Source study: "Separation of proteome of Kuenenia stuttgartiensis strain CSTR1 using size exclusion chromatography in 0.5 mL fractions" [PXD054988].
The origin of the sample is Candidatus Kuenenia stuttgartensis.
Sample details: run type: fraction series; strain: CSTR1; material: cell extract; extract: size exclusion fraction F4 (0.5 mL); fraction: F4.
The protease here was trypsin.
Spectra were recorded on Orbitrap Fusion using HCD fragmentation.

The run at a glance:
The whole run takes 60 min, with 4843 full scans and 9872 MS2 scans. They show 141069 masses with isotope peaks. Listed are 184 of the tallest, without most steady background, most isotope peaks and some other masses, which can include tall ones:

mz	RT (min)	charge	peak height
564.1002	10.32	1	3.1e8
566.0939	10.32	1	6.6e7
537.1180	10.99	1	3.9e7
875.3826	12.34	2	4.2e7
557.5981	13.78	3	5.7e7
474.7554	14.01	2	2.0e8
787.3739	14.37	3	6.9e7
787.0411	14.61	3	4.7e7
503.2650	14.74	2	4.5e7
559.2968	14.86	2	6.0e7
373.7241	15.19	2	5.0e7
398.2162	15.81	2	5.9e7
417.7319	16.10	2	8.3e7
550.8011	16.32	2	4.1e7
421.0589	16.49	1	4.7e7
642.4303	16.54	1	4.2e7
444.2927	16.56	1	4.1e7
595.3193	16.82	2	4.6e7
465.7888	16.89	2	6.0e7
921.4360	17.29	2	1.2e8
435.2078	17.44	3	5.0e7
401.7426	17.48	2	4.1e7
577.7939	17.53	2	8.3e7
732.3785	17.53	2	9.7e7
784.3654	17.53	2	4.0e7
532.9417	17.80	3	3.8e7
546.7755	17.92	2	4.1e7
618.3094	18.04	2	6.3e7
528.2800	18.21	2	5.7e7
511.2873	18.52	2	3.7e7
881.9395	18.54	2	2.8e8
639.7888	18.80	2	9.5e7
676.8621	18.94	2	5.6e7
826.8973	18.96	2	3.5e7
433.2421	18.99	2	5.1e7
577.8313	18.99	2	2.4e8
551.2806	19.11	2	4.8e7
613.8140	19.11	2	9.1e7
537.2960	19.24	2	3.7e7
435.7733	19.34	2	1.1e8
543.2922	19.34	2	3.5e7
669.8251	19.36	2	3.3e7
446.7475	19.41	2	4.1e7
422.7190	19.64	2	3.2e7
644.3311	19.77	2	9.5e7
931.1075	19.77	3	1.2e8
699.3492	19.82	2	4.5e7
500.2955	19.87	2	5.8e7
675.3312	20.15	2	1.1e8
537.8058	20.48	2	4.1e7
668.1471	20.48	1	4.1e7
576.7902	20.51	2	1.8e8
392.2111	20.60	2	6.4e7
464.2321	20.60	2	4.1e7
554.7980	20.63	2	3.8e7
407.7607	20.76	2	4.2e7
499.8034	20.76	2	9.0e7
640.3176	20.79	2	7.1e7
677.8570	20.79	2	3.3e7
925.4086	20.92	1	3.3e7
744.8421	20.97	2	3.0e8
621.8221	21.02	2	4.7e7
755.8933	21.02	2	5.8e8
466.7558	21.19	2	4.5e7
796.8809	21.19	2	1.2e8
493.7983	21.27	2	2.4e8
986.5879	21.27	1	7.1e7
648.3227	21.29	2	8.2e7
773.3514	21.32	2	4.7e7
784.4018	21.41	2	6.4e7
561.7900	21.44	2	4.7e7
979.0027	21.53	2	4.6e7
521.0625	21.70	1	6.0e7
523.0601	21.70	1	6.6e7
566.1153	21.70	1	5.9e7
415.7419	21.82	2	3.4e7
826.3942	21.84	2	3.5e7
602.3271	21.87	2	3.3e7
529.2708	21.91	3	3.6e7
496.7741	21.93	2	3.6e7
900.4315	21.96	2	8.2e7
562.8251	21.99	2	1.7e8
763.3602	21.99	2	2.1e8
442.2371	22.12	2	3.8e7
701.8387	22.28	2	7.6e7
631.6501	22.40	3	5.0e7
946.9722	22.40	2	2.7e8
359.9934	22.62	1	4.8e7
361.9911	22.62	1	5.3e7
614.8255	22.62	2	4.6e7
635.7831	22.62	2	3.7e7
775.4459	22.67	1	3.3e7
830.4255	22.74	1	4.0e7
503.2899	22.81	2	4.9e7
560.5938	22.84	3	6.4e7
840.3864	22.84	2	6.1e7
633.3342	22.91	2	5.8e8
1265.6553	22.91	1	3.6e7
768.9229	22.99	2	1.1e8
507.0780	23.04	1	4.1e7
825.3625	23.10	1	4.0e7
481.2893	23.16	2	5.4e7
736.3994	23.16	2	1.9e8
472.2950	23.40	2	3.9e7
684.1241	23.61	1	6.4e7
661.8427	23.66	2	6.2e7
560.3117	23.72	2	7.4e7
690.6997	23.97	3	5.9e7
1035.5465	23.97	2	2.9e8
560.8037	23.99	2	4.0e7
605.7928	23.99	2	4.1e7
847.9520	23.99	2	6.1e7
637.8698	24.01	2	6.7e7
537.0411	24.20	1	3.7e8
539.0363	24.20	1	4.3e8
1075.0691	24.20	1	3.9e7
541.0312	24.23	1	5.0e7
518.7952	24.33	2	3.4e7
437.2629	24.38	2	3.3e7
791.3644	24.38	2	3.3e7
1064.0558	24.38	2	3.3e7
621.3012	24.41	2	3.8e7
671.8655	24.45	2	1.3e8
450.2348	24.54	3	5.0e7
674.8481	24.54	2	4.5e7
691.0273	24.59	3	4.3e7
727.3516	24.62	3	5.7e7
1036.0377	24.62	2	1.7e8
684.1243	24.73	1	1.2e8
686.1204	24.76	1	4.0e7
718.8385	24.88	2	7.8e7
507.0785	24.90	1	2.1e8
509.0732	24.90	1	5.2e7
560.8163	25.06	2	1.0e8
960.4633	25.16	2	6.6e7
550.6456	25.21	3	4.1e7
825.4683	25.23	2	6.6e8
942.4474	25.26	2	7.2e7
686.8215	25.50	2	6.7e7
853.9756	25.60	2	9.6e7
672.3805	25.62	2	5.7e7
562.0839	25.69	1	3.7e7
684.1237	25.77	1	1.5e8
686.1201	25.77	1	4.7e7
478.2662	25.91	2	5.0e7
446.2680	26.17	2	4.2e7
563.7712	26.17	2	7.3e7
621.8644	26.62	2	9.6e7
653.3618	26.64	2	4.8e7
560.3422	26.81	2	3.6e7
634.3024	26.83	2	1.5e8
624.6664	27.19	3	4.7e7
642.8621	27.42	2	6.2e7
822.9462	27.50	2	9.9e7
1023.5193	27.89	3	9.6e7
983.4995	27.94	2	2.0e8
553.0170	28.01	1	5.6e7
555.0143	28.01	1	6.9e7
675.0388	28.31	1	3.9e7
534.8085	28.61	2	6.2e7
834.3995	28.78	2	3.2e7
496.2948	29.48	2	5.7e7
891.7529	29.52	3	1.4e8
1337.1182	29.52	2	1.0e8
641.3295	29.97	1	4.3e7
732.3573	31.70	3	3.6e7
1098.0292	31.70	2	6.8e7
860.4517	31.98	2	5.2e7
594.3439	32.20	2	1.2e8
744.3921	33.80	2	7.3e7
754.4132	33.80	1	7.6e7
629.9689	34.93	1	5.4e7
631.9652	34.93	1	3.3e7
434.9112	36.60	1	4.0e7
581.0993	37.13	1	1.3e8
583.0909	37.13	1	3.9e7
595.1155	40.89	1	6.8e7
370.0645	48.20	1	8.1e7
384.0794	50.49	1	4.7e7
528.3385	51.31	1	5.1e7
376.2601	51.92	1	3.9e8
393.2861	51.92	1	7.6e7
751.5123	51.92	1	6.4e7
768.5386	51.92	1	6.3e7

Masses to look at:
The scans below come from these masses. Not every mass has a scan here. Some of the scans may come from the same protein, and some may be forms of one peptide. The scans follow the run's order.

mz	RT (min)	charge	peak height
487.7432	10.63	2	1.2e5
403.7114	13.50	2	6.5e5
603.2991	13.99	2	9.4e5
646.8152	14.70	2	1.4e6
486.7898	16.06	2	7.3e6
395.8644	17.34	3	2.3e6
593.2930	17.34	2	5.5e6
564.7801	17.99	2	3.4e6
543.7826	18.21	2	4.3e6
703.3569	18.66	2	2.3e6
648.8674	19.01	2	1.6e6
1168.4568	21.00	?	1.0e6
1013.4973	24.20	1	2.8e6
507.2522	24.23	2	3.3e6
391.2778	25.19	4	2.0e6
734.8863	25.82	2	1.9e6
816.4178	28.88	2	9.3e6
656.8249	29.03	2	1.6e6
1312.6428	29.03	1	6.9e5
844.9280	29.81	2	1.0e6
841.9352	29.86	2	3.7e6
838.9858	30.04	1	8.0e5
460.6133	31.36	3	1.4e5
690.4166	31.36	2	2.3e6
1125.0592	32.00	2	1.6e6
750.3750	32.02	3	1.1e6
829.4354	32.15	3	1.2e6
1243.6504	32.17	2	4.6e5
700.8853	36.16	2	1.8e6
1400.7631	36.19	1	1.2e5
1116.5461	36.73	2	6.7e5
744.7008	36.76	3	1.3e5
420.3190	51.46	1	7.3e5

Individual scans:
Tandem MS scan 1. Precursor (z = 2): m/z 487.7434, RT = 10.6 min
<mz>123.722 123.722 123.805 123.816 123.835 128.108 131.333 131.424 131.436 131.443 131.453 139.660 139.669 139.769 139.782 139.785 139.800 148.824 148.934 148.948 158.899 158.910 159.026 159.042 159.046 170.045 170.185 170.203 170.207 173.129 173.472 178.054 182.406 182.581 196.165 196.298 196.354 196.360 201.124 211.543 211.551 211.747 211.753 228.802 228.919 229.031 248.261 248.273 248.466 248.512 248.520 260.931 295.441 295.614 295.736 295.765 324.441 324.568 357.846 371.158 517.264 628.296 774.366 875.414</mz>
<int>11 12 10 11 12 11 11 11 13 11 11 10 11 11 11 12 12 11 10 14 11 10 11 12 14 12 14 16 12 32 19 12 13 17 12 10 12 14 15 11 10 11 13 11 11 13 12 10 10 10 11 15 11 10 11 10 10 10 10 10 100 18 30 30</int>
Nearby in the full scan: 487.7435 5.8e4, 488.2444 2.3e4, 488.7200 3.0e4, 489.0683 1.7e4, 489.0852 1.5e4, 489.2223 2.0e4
Rank 1: VTEQPGSEK
Certainty: tentative, 40%
From: Multifunctional fusion protein (secF, A0A6G7GKN5, Kuenenia stuttgartiensis), if the peptide is right
Peak assignments:
a2 173.129
b2 201.124
int. PGSE 371.158
y5 517.264
y6-NH3 628.296
y7 774.366
y8 875.414

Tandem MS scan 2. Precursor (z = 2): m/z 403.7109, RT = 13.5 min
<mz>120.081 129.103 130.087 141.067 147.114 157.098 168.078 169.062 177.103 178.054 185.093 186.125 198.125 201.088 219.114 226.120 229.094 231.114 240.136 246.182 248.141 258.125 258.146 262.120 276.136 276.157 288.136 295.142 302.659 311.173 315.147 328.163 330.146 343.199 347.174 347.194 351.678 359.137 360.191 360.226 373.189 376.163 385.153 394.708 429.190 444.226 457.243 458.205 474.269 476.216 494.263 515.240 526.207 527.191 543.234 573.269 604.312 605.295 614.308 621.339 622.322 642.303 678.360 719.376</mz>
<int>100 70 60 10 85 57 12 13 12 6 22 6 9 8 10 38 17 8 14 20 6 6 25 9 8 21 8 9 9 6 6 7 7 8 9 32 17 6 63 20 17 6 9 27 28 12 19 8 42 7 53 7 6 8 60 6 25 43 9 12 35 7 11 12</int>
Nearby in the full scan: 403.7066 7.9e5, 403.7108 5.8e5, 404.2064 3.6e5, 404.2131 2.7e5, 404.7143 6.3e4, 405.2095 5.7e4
Rank 1: QGFNNVK
Certainty: confident, 99%
From: Multifunctional fusion protein (secF, A0A6G7GKN5, Kuenenia stuttgartiensis)
Peak assignments:
imm F 120.081
y1-H2O 129.103
y1-NH3 130.087
y1 147.114
b2-H2O 168.078
b2-NH3 169.062
int. NN 229.094
y2 246.182
int. FN 262.120
y5-NH3++ 302.659
y5++ 311.173
b3-H2O 315.147
int. NNV 328.163
y3-NH3 343.199
y3 360.226
int. FNN 376.163
p-H2O++ 394.708
b4-H2O 429.190
y4-NH3 457.243
y4 474.269
b5-H2O 543.234
y5-NH3 604.312
y5 621.339
b6-H2O 642.303
y6 678.360
Probably mixed in: SPQFAEK (2+, m/z 403.71): b2 185.093, y2 276.157, y3 347.194, y4 494.263, y5 622.322, y6 719.376

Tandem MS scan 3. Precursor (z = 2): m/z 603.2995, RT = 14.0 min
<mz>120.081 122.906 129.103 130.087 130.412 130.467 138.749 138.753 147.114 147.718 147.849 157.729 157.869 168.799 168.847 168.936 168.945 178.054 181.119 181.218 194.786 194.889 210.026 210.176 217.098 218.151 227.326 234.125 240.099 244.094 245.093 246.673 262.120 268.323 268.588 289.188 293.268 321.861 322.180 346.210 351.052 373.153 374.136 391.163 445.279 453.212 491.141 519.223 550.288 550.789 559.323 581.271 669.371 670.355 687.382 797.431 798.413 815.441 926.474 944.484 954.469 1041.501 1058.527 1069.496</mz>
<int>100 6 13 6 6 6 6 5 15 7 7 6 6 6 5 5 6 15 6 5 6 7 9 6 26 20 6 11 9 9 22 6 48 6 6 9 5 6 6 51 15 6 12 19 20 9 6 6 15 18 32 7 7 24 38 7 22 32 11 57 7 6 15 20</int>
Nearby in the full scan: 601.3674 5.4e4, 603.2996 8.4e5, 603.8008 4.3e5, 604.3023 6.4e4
Rank 1: FNEQQNVGAAK
Certainty: confident, 99%
From: Multifunctional fusion protein (secF, A0A6G7GKN5, Kuenenia stuttgartiensis)
Peak assignments:
imm F 120.081
y1-H2O 129.103
y1-NH3 130.087
y1 147.114
y2 218.151
a2 234.125
int. NE 244.094
b2-NH3 245.093
b2 262.120
y3 289.188
y4 346.210
b3-H2O 373.153
b3-NH3 374.136
b3 391.163
y5 445.279
b4 519.223
y6 559.323
y7-NH3 670.355
y7 687.382
y8-NH3 798.413
y8 815.441
y9-H2O 926.474
y9 944.484
y10-NH3 1041.501
y10 1058.527

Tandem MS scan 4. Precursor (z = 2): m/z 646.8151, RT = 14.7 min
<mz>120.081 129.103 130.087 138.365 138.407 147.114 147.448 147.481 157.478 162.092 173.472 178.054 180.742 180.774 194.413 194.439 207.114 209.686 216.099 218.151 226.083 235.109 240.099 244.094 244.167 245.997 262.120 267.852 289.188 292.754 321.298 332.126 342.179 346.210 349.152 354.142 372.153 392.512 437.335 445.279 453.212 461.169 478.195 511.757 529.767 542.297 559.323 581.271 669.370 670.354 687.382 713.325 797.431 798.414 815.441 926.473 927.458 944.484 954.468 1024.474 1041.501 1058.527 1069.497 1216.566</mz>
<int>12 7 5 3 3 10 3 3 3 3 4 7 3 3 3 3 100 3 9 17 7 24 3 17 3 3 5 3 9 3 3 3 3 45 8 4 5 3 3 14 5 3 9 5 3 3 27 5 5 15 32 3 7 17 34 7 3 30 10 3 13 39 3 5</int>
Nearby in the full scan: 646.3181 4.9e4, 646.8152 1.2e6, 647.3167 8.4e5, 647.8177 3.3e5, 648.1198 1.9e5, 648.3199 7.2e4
Compared with scan 3, the neutral mass is about 87.03 Da heavier. Recurring here: that scan's y3, y4, y5, y6, y7, y8, y9 and y10. Moved by the same mass: that scan's b2 to 349.152 (b3 here), b3 to 478.195 (b4 here).
Rank 1: SFNEQQNVGAAK
Certainty: confident, 99%
From: Multifunctional fusion protein (secF, A0A6G7GKN5, Kuenenia stuttgartiensis)
Peak assignments:
imm F 120.081
y1-H2O 129.103
y1-NH3 130.087
y1 147.114
a2 207.114
int. NE-CO 216.099
y2 218.151
int. NE-H2O 226.083
b2 235.109
int. NE 244.094
int. FN 262.120
y3 289.188
b3-NH3 332.126
int. QNV 342.179
y4 346.210
b3 349.152
int. NEQ-H2O 354.142
int. NEQ 372.153
y5 445.279
b4-NH3 461.169
b4 478.195
y10++ 529.767
y6-NH3 542.297
y6 559.323
y7-NH3 670.354
y7 687.382
y8-NH3 798.414
y8 815.441
y9-H2O 926.473
y9-NH3 927.458
y9 944.484
y10-NH3 1041.501
y10 1058.527

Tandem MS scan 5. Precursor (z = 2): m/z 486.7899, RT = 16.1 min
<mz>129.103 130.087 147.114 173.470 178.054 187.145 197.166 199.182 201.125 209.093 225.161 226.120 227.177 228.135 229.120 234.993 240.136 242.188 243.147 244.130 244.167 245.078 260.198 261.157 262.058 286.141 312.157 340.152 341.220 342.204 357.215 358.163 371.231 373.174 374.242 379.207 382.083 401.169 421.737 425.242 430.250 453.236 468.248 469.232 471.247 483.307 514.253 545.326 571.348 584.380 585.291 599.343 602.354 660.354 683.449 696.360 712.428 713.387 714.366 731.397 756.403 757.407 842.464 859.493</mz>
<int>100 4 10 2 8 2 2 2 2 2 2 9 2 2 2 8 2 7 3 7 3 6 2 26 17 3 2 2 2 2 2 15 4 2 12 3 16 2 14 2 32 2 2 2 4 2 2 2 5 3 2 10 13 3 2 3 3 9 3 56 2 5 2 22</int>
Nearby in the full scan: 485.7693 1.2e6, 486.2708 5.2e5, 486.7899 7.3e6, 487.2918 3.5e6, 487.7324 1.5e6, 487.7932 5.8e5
Rank 1: IKEDIINK
Certainty: confident, 99%
From: Multifunctional fusion protein (secF, A0A6G7GKN5, Kuenenia stuttgartiensis)
Peak assignments:
y1-H2O 129.103
y1-NH3 130.087
y1 147.114
int. II-CO 199.182
int. DI-CO 201.125
b2-NH3 225.161
int. II 227.177
int. IN 228.135
int. DI 229.120
b2 242.188
y2-H2O 243.147
y2-NH3 244.130
y4++ 244.167
int. ED 245.078
y2 261.157
int. EDI-H2O 340.152
int. IIN 341.220
int. DII 342.204
y3-NH3 357.215
int. EDI 358.163
b3 371.231
int. KED 373.174
y3 374.242
y7-NH3++ 421.737
y7++ 430.250
b4-H2O 468.248
b4-NH3 469.232
int. EDII 471.247
a5 571.348
b5 599.343
y5 602.354
b6 712.428
y6-H2O 713.387
y6-NH3 714.366
y6 731.397
y7-NH3 842.464
y7 859.493

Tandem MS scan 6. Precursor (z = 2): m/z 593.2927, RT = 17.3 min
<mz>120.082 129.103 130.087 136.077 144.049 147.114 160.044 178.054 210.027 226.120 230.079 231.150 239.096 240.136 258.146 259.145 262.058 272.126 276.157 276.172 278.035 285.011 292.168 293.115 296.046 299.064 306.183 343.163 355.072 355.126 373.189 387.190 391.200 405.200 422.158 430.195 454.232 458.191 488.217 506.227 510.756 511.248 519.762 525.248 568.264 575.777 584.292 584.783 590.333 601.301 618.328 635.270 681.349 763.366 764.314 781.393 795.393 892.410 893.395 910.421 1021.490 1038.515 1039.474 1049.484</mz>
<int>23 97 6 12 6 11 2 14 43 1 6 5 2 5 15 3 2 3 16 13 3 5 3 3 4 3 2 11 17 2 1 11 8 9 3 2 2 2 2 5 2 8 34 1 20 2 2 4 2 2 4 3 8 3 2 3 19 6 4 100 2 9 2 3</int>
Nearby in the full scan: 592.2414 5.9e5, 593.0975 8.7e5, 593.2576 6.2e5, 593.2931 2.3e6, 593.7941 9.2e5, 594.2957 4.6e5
Rank 1: FKDNLYEEK
Certainty: confident, 99%
From: Multifunctional fusion protein (secF, A0A6G7GKN5, Kuenenia stuttgartiensis)
Peak assignments:
imm F 120.082
y1-H2O 129.103
y1-NH3 130.087
imm Y 136.077
y1 147.114
int. DN 230.079
y2-H2O 258.146
b2-NH3 259.145
y2 276.157
b2 276.172
int. YE 293.115
int. DNL 343.163
b3-H2O 373.189
y3-H2O 387.190
b3 391.200
y3 405.200
int. YEE 422.158
b4-NH3 488.217
int. DNLY 506.227
y8-H2O++ 510.756
y8-NH3++ 511.248
y8++ 519.762
y4 568.264
p-H2O++ 584.292
p-NH3++ 584.783
a5 590.333
b5-NH3 601.301
b5 618.328
y5 681.349
b6 781.393
y6 795.393
y8-NH3 1021.490
y8 1038.515
b8 1039.474

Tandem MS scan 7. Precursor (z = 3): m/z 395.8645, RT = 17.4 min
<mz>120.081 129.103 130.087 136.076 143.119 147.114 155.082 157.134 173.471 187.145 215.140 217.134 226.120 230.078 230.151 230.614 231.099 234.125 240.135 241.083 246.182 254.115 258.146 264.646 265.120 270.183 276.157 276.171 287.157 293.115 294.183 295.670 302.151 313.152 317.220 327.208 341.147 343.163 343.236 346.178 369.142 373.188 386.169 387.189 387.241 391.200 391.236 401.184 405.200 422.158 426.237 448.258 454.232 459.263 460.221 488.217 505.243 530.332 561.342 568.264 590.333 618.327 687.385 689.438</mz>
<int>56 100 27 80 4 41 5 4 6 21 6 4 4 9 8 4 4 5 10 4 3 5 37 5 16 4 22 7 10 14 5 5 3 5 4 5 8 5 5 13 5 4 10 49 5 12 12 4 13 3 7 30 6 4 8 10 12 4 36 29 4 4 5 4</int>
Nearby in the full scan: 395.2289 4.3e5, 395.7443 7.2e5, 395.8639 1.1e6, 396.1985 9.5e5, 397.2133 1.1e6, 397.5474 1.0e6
Same neutral mass as scan 6, at another charge and at about the same time. Recurring here: scan 6's b2, b3, b5, y1, y2, y3 and y4.
Rank 1: FKDNLYEEK
Certainty: confident, 99%
From: Multifunctional fusion protein (secF, A0A6G7GKN5, Kuenenia stuttgartiensis)
Peak assignments:
imm F 120.081
y1-H2O 129.103
y1-NH3 130.087
imm Y 136.076
y1 147.114
int. DN 230.078
y2-H2O 258.146
int. YE-CO 265.120
y2 276.157
b2 276.171
int. YE 293.115
int. DNL 343.163
b3-H2O 373.188
y3-H2O 387.189
b3 391.200
y3 405.200
int. YEE 422.158
b4-NH3 488.217
b4 505.243
y4 568.264
a5 590.333
b5 618.327

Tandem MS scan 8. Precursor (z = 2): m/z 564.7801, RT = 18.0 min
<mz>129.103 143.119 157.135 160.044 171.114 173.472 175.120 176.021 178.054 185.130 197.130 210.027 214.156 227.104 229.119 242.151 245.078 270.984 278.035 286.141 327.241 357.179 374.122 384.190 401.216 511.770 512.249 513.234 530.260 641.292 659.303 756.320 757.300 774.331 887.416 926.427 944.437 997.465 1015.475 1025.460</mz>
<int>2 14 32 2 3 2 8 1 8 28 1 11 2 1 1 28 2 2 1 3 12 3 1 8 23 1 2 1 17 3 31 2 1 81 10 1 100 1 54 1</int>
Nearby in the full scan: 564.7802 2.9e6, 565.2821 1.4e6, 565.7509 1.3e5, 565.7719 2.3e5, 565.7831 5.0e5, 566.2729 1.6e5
Rank 1: IAGIDEEPER
Certainty: confident, 99%
From: Multifunctional fusion protein (secF, A0A6G7GKN5, Kuenenia stuttgartiensis)
Peak assignments:
int. GI-CO 143.119
a2 157.135
int. GI 171.114
y1 175.120
b2 185.130
a3 214.156
int. EP 227.104
int. ID 229.119
b3 242.151
int. DE 245.078
int. GID 286.141
int. AGID 357.179
int. DEE 374.122
y3-NH3 384.190
y3 401.216
y4-H2O 512.249
y4-NH3 513.234
y4 530.260
y5-H2O 641.292
y5 659.303
y6-H2O 756.320
y6-NH3 757.300
y6 774.331
y7 887.416
y8-H2O 926.427
y8 944.437
y9-H2O 997.465
y9 1015.475

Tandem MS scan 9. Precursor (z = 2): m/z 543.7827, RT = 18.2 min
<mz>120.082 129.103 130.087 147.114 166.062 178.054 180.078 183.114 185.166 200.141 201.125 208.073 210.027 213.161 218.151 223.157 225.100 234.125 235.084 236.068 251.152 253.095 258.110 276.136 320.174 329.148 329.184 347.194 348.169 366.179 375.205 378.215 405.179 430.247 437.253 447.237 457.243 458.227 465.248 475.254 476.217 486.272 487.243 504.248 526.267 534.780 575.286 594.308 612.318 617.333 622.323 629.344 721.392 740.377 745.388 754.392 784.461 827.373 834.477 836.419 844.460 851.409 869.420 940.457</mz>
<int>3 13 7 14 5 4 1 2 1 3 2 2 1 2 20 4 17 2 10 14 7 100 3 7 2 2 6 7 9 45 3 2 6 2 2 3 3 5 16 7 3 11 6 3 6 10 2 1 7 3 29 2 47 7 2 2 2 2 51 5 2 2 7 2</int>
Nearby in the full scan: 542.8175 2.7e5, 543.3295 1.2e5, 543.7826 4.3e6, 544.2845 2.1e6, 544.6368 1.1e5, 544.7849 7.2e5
Rank 1: DHLVFQEAK
Certainty: confident, 99%
From: Multifunctional fusion protein (secF, A0A6G7GKN5, Kuenenia stuttgartiensis)
Peak assignments:
imm F 120.082
y1-H2O 129.103
y1-NH3 130.087
y1 147.114
int. LV-CO 185.166
y2-H2O 200.141
y2-NH3 201.125
int. LV 213.161
y2 218.151
int. HL-CO 223.157
a2 225.100
b2-H2O 235.084
int. HL 251.152
b2 253.095
int. QE 258.110
int. FQ 276.136
int. QEA 329.148
y3-H2O 329.184
y3 347.194
b3-H2O 348.169
b3 366.179
int. VFQ 375.205
int. FQE 405.179
a4 437.253
b4-H2O 447.237
y4-H2O 457.243
y4-NH3 458.227
b4 465.248
y4 475.254
int. FQEA 476.217
y8++ 486.272
int. VFQE 504.248
p-H2O++ 534.780
b5-H2O 594.308
b5 612.318
y5 622.323
y6 721.392
b6 740.377
y7 834.477
b7-H2O 851.409
b7 869.420
b8 940.457

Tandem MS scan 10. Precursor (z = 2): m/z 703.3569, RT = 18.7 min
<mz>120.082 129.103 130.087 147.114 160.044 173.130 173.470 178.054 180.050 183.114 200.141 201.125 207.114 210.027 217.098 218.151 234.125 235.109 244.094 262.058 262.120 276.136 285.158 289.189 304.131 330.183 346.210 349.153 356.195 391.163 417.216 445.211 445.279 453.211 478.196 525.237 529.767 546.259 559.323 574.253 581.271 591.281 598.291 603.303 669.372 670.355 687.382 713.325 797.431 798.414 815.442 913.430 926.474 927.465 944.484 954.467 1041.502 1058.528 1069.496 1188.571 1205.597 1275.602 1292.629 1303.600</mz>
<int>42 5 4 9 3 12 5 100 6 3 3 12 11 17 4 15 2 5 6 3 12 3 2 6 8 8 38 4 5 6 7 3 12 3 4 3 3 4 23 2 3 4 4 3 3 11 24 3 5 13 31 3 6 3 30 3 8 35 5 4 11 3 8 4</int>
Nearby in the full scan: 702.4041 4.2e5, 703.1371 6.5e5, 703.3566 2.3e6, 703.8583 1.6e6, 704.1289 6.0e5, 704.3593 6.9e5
Compared with scan 4, the neutral mass is about 113.08 Da heavier. Shared peaks include that scan's y4, y5, y6, y7, y8, y9, y10 and y10++. Moved by the same mass: that scan's b4 to 591.281 (b5 here).
Rank 1: LSFNEQQNVGAAK
Certainty: confident, 99%
From: Multifunctional fusion protein (secF, A0A6G7GKN5, Kuenenia stuttgartiensis)
Peak assignments:
imm F 120.082
y1-H2O 129.103
y1-NH3 130.087
y1 147.114
a2 173.130
b2-H2O 183.114
y2-H2O 200.141
b2 201.125
int. SF-CO 207.114
int. SF-H2O 217.098
y2 218.151
int. FN-CO 234.125
int. SF 235.109
int. NE 244.094
int. FN 262.120
y3 289.189
b3-H2O 330.183
y4 346.210
int. SFN 349.153
int. FNE 391.163
b4-NH3 445.211
y5 445.279
int. SFNE 478.196
y10++ 529.767
y6 559.323
b5-NH3 574.253
b5 591.281
y11++ 603.303
y7-NH3 670.355
y7 687.382
y8-NH3 798.414
y8 815.442
y9-H2O 926.474
y9-NH3 927.465
y9 944.484
y10-NH3 1041.502
y10 1058.528
b11 1188.571
y11 1205.597
y12-NH3 1275.602
y12 1292.629

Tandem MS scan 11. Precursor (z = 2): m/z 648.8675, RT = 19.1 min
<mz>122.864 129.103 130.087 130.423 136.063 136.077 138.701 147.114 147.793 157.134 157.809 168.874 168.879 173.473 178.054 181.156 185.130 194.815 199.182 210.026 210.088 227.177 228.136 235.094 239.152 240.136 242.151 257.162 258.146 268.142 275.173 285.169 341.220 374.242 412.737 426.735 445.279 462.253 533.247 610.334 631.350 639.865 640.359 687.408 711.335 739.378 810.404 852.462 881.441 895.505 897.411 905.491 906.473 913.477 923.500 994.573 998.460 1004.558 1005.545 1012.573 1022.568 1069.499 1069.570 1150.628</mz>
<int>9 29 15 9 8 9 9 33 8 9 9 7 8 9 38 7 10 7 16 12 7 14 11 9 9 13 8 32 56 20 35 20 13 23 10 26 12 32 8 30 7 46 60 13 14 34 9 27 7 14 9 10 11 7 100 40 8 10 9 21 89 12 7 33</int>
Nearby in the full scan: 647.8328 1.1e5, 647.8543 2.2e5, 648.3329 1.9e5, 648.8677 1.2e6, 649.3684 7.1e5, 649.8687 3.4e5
Rank 1: QRPIDELAVQK
Certainty: confident, 99%
From: Multifunctional fusion protein (secF, A0A6G7GKN5, Kuenenia stuttgartiensis)
Peak assignments:
y1-H2O 129.103
y1-NH3 130.087
y1 147.114
int. LA-CO 157.134
int. LA 185.130
int. VQ 228.136
y2-H2O 257.162
y2-NH3 258.146
b2-NH3 268.142
y2 275.173
b2 285.169
y3 374.242
b7++ 426.735
y4 445.279
b8++ 462.253
b5 610.334
p-H2O++ 639.865
p-NH3++ 640.359
y6 687.408
b6 739.378
b7 852.462
a8 895.505
b8-H2O 905.491
b8-NH3 906.473
b8 923.500
a9 994.573
b9-H2O 1004.558
b9-NH3 1005.545
y9 1012.573
b9 1022.568
b10 1150.628

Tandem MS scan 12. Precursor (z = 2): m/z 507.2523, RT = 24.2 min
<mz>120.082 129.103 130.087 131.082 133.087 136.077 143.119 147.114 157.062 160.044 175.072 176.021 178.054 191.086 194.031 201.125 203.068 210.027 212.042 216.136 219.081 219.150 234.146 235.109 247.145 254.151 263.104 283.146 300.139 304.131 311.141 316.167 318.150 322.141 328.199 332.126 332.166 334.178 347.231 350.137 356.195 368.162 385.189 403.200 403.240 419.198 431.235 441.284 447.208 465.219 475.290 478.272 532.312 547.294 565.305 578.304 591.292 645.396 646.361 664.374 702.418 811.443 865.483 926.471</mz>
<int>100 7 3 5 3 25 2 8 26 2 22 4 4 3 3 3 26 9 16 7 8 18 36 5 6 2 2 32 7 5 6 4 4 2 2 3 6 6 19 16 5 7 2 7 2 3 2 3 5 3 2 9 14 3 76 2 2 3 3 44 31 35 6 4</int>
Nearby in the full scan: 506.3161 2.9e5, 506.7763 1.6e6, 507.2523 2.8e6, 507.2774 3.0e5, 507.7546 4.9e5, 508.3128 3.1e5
Rank 1: SDFVSMISK
Certainty: confident, 99%
From: Multifunctional fusion protein (secF, A0A6G7GKN5, Kuenenia stuttgartiensis)
Peak assignments:
imm F 120.082
y1-H2O 129.103
y1-NH3 130.087
y1 147.114
a2 175.072
int. SM-CO 191.086
int. IS 201.125
b2 203.068
y2-H2O 216.136
int. SM 219.081
int. FV-CO 219.150
y2 234.146
int. DF-CO 235.109
int. FV 247.145
int. DF 263.104
int. VSM-H2O 300.139
int. FVS-H2O 316.167
int. VSM 318.150
a3 322.141
b3-H2O 332.126
int. SMI 332.166
int. FVS 334.178
y3 347.231
b3 350.137
int. SMIS 419.198
int. VSMI 431.235
int. FVSM 465.219
y4 478.272
y5-H2O 547.294
y5 565.305
y6-H2O 646.361
y6 664.374
y7 811.443
y8 926.471

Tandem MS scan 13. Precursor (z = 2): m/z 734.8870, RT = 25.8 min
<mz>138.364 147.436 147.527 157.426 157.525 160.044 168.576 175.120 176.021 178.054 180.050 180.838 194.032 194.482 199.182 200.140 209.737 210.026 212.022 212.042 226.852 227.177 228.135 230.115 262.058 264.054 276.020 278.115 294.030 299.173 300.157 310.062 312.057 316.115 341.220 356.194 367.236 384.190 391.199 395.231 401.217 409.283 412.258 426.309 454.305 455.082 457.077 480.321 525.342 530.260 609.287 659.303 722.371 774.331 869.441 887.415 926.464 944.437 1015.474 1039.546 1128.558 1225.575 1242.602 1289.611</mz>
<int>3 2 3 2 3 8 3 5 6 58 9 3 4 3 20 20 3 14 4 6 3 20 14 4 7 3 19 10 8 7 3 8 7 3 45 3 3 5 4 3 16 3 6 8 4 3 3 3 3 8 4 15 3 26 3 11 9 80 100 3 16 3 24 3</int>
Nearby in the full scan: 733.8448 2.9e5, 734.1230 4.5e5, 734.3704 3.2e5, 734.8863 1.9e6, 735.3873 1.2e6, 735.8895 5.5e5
Relative to scan 8, the neutral mass is about 340.21 Da heavier. Shared peaks include that scan's y1, y3, y4, y5, y6, y7, y8 and y9. Moved by the same mass: scan 8's b2 to 525.342 (b5 here).
Rank 1: LLNIAGIDEEPER
Certainty: confident, 99%
From: Multifunctional fusion protein (secF, A0A6G7GKN5, Kuenenia stuttgartiensis)
Peak assignments:
y1 175.120
a2 199.182
int. LN-CO 200.140
b2 227.177
int. LN 228.135
int. NIA 299.173
b3 341.220
int. NIAG 356.194
y3-NH3 384.190
y3 401.217
int. LNIA 412.258
a4 426.309
b4 454.305
b5 525.342
y4 530.260
y5 659.303
y6 774.331
y7 887.415
y8 944.437
y9 1015.474
y10 1128.558
y11-NH3 1225.575
y11 1242.602

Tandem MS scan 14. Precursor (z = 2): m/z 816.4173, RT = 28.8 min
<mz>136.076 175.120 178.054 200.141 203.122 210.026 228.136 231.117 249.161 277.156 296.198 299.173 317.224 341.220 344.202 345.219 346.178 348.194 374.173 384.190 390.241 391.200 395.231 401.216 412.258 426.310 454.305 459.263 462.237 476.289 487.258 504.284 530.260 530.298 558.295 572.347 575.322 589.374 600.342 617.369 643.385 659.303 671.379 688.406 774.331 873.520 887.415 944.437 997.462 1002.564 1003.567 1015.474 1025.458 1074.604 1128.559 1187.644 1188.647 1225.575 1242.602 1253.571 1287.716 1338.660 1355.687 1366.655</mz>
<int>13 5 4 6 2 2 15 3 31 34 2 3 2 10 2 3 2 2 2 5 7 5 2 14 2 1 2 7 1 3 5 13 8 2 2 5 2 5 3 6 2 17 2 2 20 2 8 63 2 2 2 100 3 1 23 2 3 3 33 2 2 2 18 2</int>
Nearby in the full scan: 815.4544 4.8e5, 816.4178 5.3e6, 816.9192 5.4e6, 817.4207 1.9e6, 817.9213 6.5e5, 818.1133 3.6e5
Relative to scan 13, this peptide measures about 163.06 Da heavier. Shared peaks include scan 13's y4, y5, y6, y7, y8, y9, y10 and y11. Shifted by that mass: that scan's b2 to 390.241 (b3 here), b3 to 504.284 (b4 here), b4 to 617.369 (b5 here), b5 to 688.406 (b6 here).
Rank 1: YLLNIAGIDEEPER
Certainty: confident, 99%
From: Multifunctional fusion protein (secF, A0A6G7GKN5, Kuenenia stuttgartiensis)
Peak assignments:
imm Y 136.076
y1 175.120
int. LN-CO 200.141
int. LN 228.136
a2 249.161
b2 277.156
int. NIA 299.173
int. LLN 341.220
y3-NH3 384.190
b3 390.241
y3 401.216
int. LNIA 412.258
int. LLNI 454.305
a4 476.289
b4-NH3 487.258
b4 504.284
y4 530.260
a5 589.374
b5-NH3 600.342
b5 617.369
y5 659.303
b6-NH3 671.379
b6 688.406
y6 774.331
y7 887.415
y8 944.437
y9-H2O 997.462
y9 1015.474
y10 1128.559
y11-NH3 1225.575
y11 1242.602
y12-NH3 1338.660
y12 1355.687

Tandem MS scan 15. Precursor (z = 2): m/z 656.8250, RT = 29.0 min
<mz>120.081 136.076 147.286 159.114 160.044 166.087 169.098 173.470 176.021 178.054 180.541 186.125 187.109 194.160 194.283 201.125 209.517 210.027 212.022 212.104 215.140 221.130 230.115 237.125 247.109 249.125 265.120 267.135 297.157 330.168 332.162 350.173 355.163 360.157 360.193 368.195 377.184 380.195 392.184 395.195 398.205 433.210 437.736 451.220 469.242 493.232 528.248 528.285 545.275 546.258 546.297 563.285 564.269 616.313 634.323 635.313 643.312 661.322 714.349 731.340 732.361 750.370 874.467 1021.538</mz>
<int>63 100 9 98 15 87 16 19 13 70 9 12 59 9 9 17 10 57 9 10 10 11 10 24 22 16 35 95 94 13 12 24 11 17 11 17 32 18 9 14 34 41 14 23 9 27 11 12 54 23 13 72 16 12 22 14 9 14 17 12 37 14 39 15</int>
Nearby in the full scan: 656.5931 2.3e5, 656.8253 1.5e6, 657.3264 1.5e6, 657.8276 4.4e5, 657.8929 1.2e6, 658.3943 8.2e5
Rank 1: SVYTLDAPAQTF
Certainty: confident, 99%
From: Multifunctional fusion protein (secF, A0A6G7GKN5, Kuenenia stuttgartiensis)
Peak assignments:
imm F 120.081
imm Y 136.076
a2 159.114
y1 166.087
b2-H2O 169.098
b2 187.109
int. QT-H2O 212.104
int. TL 215.140
int. QT 230.115
int. YT-CO 237.125
int. YT-H2O 247.109
y2-H2O 249.125
int. YT 265.120
y2 267.135
int. PAQ 297.157
int. TLD 330.168
b3-H2O 332.162
b3 350.173
int. DAPA 355.163
int. APAQ 368.195
y3-H2O 377.184
y3 395.195
int. PAQT 398.205
b4-H2O 433.210
b4 451.220
int. YTLD 493.232
y5-H2O 545.275
y5-NH3 546.258
b5-H2O 546.297
y5 563.285
y6-H2O 616.313
y6 634.323
b6-H2O 661.322
y7-H2O 731.340
b7-H2O 732.361
b7 750.370

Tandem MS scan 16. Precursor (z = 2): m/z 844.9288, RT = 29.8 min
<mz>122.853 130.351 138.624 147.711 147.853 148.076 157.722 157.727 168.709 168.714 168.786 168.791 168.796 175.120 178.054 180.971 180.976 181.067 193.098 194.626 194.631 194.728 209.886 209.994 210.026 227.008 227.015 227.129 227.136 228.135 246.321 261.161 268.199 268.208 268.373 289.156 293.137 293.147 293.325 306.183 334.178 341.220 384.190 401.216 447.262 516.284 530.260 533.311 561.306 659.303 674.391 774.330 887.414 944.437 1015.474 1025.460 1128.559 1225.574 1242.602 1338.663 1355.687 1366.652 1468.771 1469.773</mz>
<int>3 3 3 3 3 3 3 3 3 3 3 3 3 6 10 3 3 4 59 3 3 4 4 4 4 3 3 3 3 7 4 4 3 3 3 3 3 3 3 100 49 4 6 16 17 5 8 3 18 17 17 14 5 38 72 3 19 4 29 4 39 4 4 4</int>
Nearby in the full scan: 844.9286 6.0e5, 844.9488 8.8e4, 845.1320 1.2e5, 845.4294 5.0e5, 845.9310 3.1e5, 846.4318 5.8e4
Compared with scan 14, this peptide measures about 57.02 Da heavier. Recurring here: that scan's y5, y6, y7, y8, y9, y10, y11 and y12. Moved by the same mass: scan 14's b2 to 334.178, b3 to 447.262, b4 to 561.306, b5 to 674.391.
Rank 1: [Carbamidomethyl]-YLLNIAGIDEEPER
Certainty: fairly confident, 90%
From: Multifunctional fusion protein (secF, A0A6G7GKN5, Kuenenia stuttgartiensis)
Peak assignments:
y1 175.120
a1 193.098
int. LN 228.135
a2 306.183
b2 334.178
int. LLN 341.220
y3-NH3 384.190
y3 401.216
b3 447.262
y4 530.260
a4 533.311
b4 561.306
y5 659.303
b5 674.391
y6 774.330
y7 887.414
y8 944.437
y9 1015.474
y10 1128.559
y11-NH3 1225.574
y11 1242.602
y12-NH3 1338.663
y12 1355.687
y13 1468.771
y13 isotope 1469.773

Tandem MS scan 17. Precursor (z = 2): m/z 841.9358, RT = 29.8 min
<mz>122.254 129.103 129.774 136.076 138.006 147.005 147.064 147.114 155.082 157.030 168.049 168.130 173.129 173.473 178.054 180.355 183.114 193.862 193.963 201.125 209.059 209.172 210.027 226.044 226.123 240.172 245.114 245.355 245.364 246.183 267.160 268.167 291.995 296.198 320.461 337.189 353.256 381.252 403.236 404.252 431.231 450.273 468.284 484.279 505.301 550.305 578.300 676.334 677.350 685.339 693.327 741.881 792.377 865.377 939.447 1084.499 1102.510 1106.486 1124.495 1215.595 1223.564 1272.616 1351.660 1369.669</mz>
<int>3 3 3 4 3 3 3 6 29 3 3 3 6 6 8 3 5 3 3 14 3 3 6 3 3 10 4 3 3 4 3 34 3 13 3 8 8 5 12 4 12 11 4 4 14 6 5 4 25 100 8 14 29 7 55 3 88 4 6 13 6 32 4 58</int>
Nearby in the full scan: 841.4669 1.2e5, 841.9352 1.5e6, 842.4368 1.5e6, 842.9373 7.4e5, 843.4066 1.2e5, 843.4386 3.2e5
Rank 1: ISLPGIYFDGDTSAVK
Certainty: confident, 99%
From: Multifunctional fusion protein (secF, A0A6G7GKN5, Kuenenia stuttgartiensis)
Peak assignments:
y1-H2O 129.103
imm Y 136.076
y1 147.114
int. PG 155.082
a2 173.129
b2-H2O 183.114
b2 201.125
y2 246.183
int. LPG 268.167
b3-H2O 296.198
int. LPGI 381.252
y4 404.252
int. PGIY 431.231
b5-H2O 450.273
b5 468.284
y5 505.301
int. PGIYF 578.300
y13-H2O++ 676.334
y7 677.350
y13++ 685.339
int. PGIYFD 693.327
y14++ 741.881
y8 792.377
y9 939.447
y10-H2O 1084.499
y10 1102.510
y11 1215.595
y12 1272.616
y13-H2O 1351.660
y13 1369.669

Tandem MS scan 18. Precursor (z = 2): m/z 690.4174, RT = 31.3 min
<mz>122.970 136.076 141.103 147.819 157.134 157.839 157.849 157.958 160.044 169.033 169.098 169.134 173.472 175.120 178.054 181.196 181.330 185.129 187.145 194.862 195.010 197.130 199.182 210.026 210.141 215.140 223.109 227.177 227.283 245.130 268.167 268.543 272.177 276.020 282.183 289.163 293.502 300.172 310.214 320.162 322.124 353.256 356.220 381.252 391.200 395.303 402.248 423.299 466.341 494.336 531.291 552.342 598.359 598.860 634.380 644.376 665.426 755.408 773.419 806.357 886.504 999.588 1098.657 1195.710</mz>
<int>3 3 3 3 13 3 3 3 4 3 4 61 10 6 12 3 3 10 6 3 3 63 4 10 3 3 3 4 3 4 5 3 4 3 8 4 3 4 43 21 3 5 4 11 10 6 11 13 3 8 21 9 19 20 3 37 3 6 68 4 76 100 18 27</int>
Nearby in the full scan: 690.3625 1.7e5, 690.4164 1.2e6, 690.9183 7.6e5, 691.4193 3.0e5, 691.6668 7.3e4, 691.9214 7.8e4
Rank 1: IAPVLLEIELNR
Certainty: confident, 99%
From: Multifunctional fusion protein (secF, A0A6G7GKN5, Kuenenia stuttgartiensis)
Peak assignments:
int. AP-CO 141.103
a2 157.134
int. AP 169.098
int. PV-CO 169.134
y1 175.120
b2 185.129
int. PV 197.130
int. LL-CO 199.182
int. LL 227.177
int. APV 268.167
b3 282.183
y2 289.163
int. PVL 310.214
a4 353.256
int. LLE 356.220
b4 381.252
y3 402.248
int. PVLL 423.299
a5 466.341
b5 494.336
y4 531.291
int. PVLLE 552.342
y10++ 598.359
y10++ isotope 598.860
y5 644.376
int. PVLLEI 665.426
y6-H2O 755.408
y6 773.419
y7 886.504
y8 999.588
y9 1098.657
y10 1195.710

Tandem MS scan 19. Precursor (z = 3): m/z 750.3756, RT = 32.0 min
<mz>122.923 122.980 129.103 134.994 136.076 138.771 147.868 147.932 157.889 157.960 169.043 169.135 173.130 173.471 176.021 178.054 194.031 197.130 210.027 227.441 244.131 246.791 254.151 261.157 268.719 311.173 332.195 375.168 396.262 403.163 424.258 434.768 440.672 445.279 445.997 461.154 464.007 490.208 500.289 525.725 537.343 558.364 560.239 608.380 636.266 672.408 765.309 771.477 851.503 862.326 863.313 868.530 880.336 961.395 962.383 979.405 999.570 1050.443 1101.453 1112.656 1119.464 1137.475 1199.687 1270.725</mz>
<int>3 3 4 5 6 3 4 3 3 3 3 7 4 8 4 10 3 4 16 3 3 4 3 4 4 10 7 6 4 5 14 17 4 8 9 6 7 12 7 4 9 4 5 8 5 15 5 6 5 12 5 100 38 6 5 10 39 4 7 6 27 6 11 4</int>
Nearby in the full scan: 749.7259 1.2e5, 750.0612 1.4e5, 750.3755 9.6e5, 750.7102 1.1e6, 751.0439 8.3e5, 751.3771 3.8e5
Rank 1: QAGYSEEDVASIMPVNLLANK
Certainty: confident, 99%
From: Multifunctional fusion protein (secF, A0A6G7GKN5, Kuenenia stuttgartiensis)
Peak assignments:
y1-H2O 129.103
imm Y 136.076
int. PV-CO 169.135
int. PV 197.130
y2-NH3 244.131
y2 261.157
int. PVN 311.173
y3 332.195
b4-NH3 403.163
int. PVNL 424.258
y8++ 434.768
y4 445.279
int. SEED 461.154
y9++ 500.289
int. PVNLL 537.343
y5 558.364
int. PVNLLA 608.380
b6 636.266
y6 672.408
b7 765.309
y7 771.477
y8-NH3 851.503
b8-H2O 862.326
b8-NH3 863.313
y8 868.530
b8 880.336
b9-H2O 961.395
b9-NH3 962.383
b9 979.405
y9 999.570
b10 1050.443
y10 1112.656
b11-H2O 1119.464
b11 1137.475
y11 1199.687
y12 1270.725

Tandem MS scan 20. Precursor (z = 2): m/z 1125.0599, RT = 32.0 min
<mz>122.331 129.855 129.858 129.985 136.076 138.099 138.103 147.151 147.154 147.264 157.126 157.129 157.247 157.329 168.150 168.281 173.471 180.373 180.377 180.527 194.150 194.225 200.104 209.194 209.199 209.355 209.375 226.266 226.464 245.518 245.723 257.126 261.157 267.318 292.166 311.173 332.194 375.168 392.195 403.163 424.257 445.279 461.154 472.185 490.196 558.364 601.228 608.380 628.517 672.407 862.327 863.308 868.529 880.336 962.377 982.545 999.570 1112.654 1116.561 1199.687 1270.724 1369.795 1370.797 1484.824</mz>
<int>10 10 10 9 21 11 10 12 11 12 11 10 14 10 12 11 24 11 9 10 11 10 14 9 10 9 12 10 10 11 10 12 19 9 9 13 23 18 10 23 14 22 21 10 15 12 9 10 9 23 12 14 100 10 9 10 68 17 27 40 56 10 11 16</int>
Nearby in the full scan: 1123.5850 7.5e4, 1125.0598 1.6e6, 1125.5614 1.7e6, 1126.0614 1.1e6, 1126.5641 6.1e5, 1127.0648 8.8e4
Same neutral mass as scan 19, in a different charge state and at about the same time. Shared peaks include that scan's y4, y5, y6, y8, y9, y10, y11 and y12.
Rank 1: QAGYSEEDVASIMPVNLLANK
Certainty: confident, 99%
From: Multifunctional fusion protein (secF, A0A6G7GKN5, Kuenenia stuttgartiensis)
Peak assignments:
imm Y 136.076
b2 200.104
b3 257.126
y2 261.157
int. PVN 311.173
y3 332.194
b4-NH3 403.163
int. PVNL 424.257
y4 445.279
int. SEED 461.154
b5-NH3 490.196
y5 558.364
int. PVNLLA 608.380
y6 672.407
b8-H2O 862.327
b8-NH3 863.308
y8 868.529
b8 880.336
b9-NH3 962.377
y9-NH3 982.545
y9 999.570
y10 1112.654
p-NH3++ 1116.561
y11 1199.687
y12 1270.724
y13 1369.795
y13 isotope 1370.797
y14 1484.824

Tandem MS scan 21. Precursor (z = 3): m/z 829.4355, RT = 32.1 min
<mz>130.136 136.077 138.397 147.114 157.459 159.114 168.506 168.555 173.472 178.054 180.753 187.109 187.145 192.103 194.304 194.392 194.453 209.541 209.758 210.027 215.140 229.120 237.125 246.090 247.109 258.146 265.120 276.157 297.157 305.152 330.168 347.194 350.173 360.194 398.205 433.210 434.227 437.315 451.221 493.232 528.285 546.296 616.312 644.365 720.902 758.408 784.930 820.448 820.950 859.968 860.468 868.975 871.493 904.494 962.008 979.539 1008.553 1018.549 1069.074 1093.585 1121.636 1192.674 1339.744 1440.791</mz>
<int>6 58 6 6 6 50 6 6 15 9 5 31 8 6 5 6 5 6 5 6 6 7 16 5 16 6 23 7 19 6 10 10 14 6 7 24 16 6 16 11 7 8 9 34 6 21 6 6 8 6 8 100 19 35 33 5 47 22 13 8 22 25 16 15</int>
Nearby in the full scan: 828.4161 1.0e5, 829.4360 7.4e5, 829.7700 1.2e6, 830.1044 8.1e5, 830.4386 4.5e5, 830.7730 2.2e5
Compared with scan 15, this peptide measures about 1173.65 Da heavier. Recurring here: that scan's b2, b3 and b4. Moved by the same mass: that scan's y1 to 1339.744 (y12 here), y2 to 1440.791 (y13 here).
Rank 1: SVYTLDAPAQTFAIHLNPLSAEK
Certainty: confident, 99%
From: Multifunctional fusion protein (secF, A0A6G7GKN5, Kuenenia stuttgartiensis)
Peak assignments:
imm Y 136.077
y1 147.114
a2 159.114
b2 187.109
int. TL-CO 187.145
int. TL 215.140
int. LD 229.120
int. YT-CO 237.125
int. YT-H2O 247.109
y2-H2O 258.146
int. YT 265.120
y2 276.157
int. PAQ 297.157
y3-NH3 330.168
y3 347.194
b3 350.173
int. PAQT 398.205
b4-H2O 433.210
y4 434.227
b4 451.221
int. YTLD 493.232
b5-H2O 546.296
int. PAQTFA 616.312
y6 644.365
y13++ 720.902
y7 758.408
y14++ 784.930
y15++ 820.448
y15++ isotope 820.950
y16-H2O++ 859.968
y16-NH3++ 860.468
y16++ 868.975
y8 871.493
y17++ 904.494
y18++ 962.008
y9 1008.553
y19++ 1018.549
y20++ 1069.074
y10 1121.636
y11 1192.674
y12 1339.744
y13 1440.791

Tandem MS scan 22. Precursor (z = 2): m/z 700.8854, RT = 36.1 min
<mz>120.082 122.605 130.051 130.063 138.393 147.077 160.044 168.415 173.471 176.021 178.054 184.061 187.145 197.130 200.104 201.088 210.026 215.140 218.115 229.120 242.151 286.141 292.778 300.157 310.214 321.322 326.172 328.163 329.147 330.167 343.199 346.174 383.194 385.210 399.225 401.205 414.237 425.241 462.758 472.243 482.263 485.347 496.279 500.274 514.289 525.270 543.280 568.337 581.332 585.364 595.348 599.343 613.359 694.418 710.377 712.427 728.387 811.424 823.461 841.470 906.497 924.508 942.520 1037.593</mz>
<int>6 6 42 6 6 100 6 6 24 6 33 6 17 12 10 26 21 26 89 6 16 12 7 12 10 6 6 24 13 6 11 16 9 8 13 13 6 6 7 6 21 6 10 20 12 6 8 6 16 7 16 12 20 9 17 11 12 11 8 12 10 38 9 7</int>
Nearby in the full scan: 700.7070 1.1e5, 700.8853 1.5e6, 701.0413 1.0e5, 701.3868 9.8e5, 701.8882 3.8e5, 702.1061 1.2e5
Rank 1: ITLGEVVETLQAQ
Certainty: confident, 99%
From: Multifunctional fusion protein (secF, A0A6G7GKN5, Kuenenia stuttgartiensis)
Peak assignments:
y1-NH3 130.051
y1 147.077
a2 187.145
b2-H2O 197.130
y2-H2O 200.104
y2-NH3 201.088
b2 215.140
y2 218.115
int. EV 229.120
int. LQ 242.151
int. GEV 286.141
int. LGE 300.157
b3-H2O 310.214
y3-H2O 328.163
y3-NH3 329.147
int. VET 330.167
int. TLQ 343.199
y3 346.174
int. GEVV 385.210
int. LGEV 399.225
int. TLGE 401.205
int. TLQA 414.237
int. ETLQ 472.243
b5-H2O 496.279
b5 514.289
y5-NH3 543.280
a6 585.364
b6-H2O 595.348
b6 613.359
b7-H2O 694.418
b7 712.427
b8-H2O 823.461
b8 841.470
b9-H2O 924.508
b9 942.520
b10-H2O 1037.593

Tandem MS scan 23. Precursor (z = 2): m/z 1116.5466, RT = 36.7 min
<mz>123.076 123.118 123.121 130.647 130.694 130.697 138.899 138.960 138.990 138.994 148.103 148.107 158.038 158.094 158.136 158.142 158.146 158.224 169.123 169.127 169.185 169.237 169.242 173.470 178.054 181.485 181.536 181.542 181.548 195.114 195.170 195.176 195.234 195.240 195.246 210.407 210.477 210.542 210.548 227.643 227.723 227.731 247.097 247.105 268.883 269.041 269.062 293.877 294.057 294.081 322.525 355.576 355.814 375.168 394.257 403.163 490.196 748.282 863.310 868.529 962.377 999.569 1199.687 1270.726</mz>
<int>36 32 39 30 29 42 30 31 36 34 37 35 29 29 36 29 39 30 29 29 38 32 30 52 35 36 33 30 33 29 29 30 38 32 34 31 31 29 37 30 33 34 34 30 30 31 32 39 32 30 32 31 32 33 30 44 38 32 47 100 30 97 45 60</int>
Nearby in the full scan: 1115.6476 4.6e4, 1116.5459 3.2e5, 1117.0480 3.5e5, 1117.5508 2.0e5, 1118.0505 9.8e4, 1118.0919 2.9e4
Against scan 19, the neutral mass is about 17.03 Da lighter. The peaks in common include scan 19's y8, y9, y11 and y12. Moved by the same mass: scan 19's b7 to 748.282, b8 to 863.310, b9 to 962.377.
Rank 1: [Gln->pyro-Glu]-QAGYSEEDVASIMPVNLLANK
Certainty: fairly confident, 90%
From: Multifunctional fusion protein (secF, A0A6G7GKN5, Kuenenia stuttgartiensis)
Peak assignments:
a4 375.168
b4 403.163
b5 490.196
b7 748.282
b8 863.310
y8 868.529
b9 962.377
y9 999.569
y11 1199.687
y12 1270.726

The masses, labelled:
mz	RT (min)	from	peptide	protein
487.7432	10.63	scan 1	VTEQPGSEK (only a guess)	secF, if the peptide is right
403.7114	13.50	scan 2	QGFNNVK	secF
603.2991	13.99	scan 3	FNEQQNVGAAK	secF
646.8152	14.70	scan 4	SFNEQQNVGAAK	secF
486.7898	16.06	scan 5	IKEDIINK	secF
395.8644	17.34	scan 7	FKDNLYEEK	secF
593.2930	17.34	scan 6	FKDNLYEEK	secF
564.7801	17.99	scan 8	IAGIDEEPER	secF
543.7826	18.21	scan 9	DHLVFQEAK	secF
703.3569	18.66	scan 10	LSFNEQQNVGAAK	secF
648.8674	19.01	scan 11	QRPIDELAVQK	secF
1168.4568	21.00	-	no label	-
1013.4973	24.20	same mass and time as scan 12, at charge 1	SDFVSMISK	secF
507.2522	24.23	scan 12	SDFVSMISK	secF
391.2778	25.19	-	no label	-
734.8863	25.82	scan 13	LLNIAGIDEEPER	secF
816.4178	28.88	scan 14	YLLNIAGIDEEPER	secF
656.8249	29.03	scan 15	SVYTLDAPAQTF	secF
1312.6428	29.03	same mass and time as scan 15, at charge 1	SVYTLDAPAQTF	secF
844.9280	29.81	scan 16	[Carbamidomethyl]-YLLNIAGIDEEPER	secF
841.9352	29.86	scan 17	ISLPGIYFDGDTSAVK	secF
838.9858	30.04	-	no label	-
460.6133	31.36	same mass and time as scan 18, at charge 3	IAPVLLEIELNR	secF
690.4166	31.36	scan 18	IAPVLLEIELNR	secF
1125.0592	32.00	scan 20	QAGYSEEDVASIMPVNLLANK	secF
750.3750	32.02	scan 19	QAGYSEEDVASIMPVNLLANK	secF
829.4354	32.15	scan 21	SVYTLDAPAQTFAIHLNPLSAEK	secF
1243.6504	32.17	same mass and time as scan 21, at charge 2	SVYTLDAPAQTFAIHLNPLSAEK	secF
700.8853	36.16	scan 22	ITLGEVVETLQAQ	secF
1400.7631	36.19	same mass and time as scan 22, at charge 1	ITLGEVVETLQAQ	secF
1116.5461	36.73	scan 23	[Gln->pyro-Glu]-QAGYSEEDVASIMPVNLLANK	secF
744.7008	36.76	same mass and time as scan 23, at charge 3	[Gln->pyro-Glu]-QAGYSEEDVASIMPVNLLANK	secF
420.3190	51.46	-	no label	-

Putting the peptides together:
- Scans 2, 3, 4, 5, 6, 7, 8, 9, 10, 11, 12, 13, 14, 15, 16, 17, 18, 19, 20, 21, 22 and 23: 18 peptides of Multifunctional fusion protein (secF, A0A6G7GKN5, Kuenenia stuttgartiensis). These scans cover residues 642-652, 656-690, 703-724, 738-756, 792-807, 817-825, 835-857, 862-878 and 932-944 of its 1158 residues. Scan 1 may belong here too.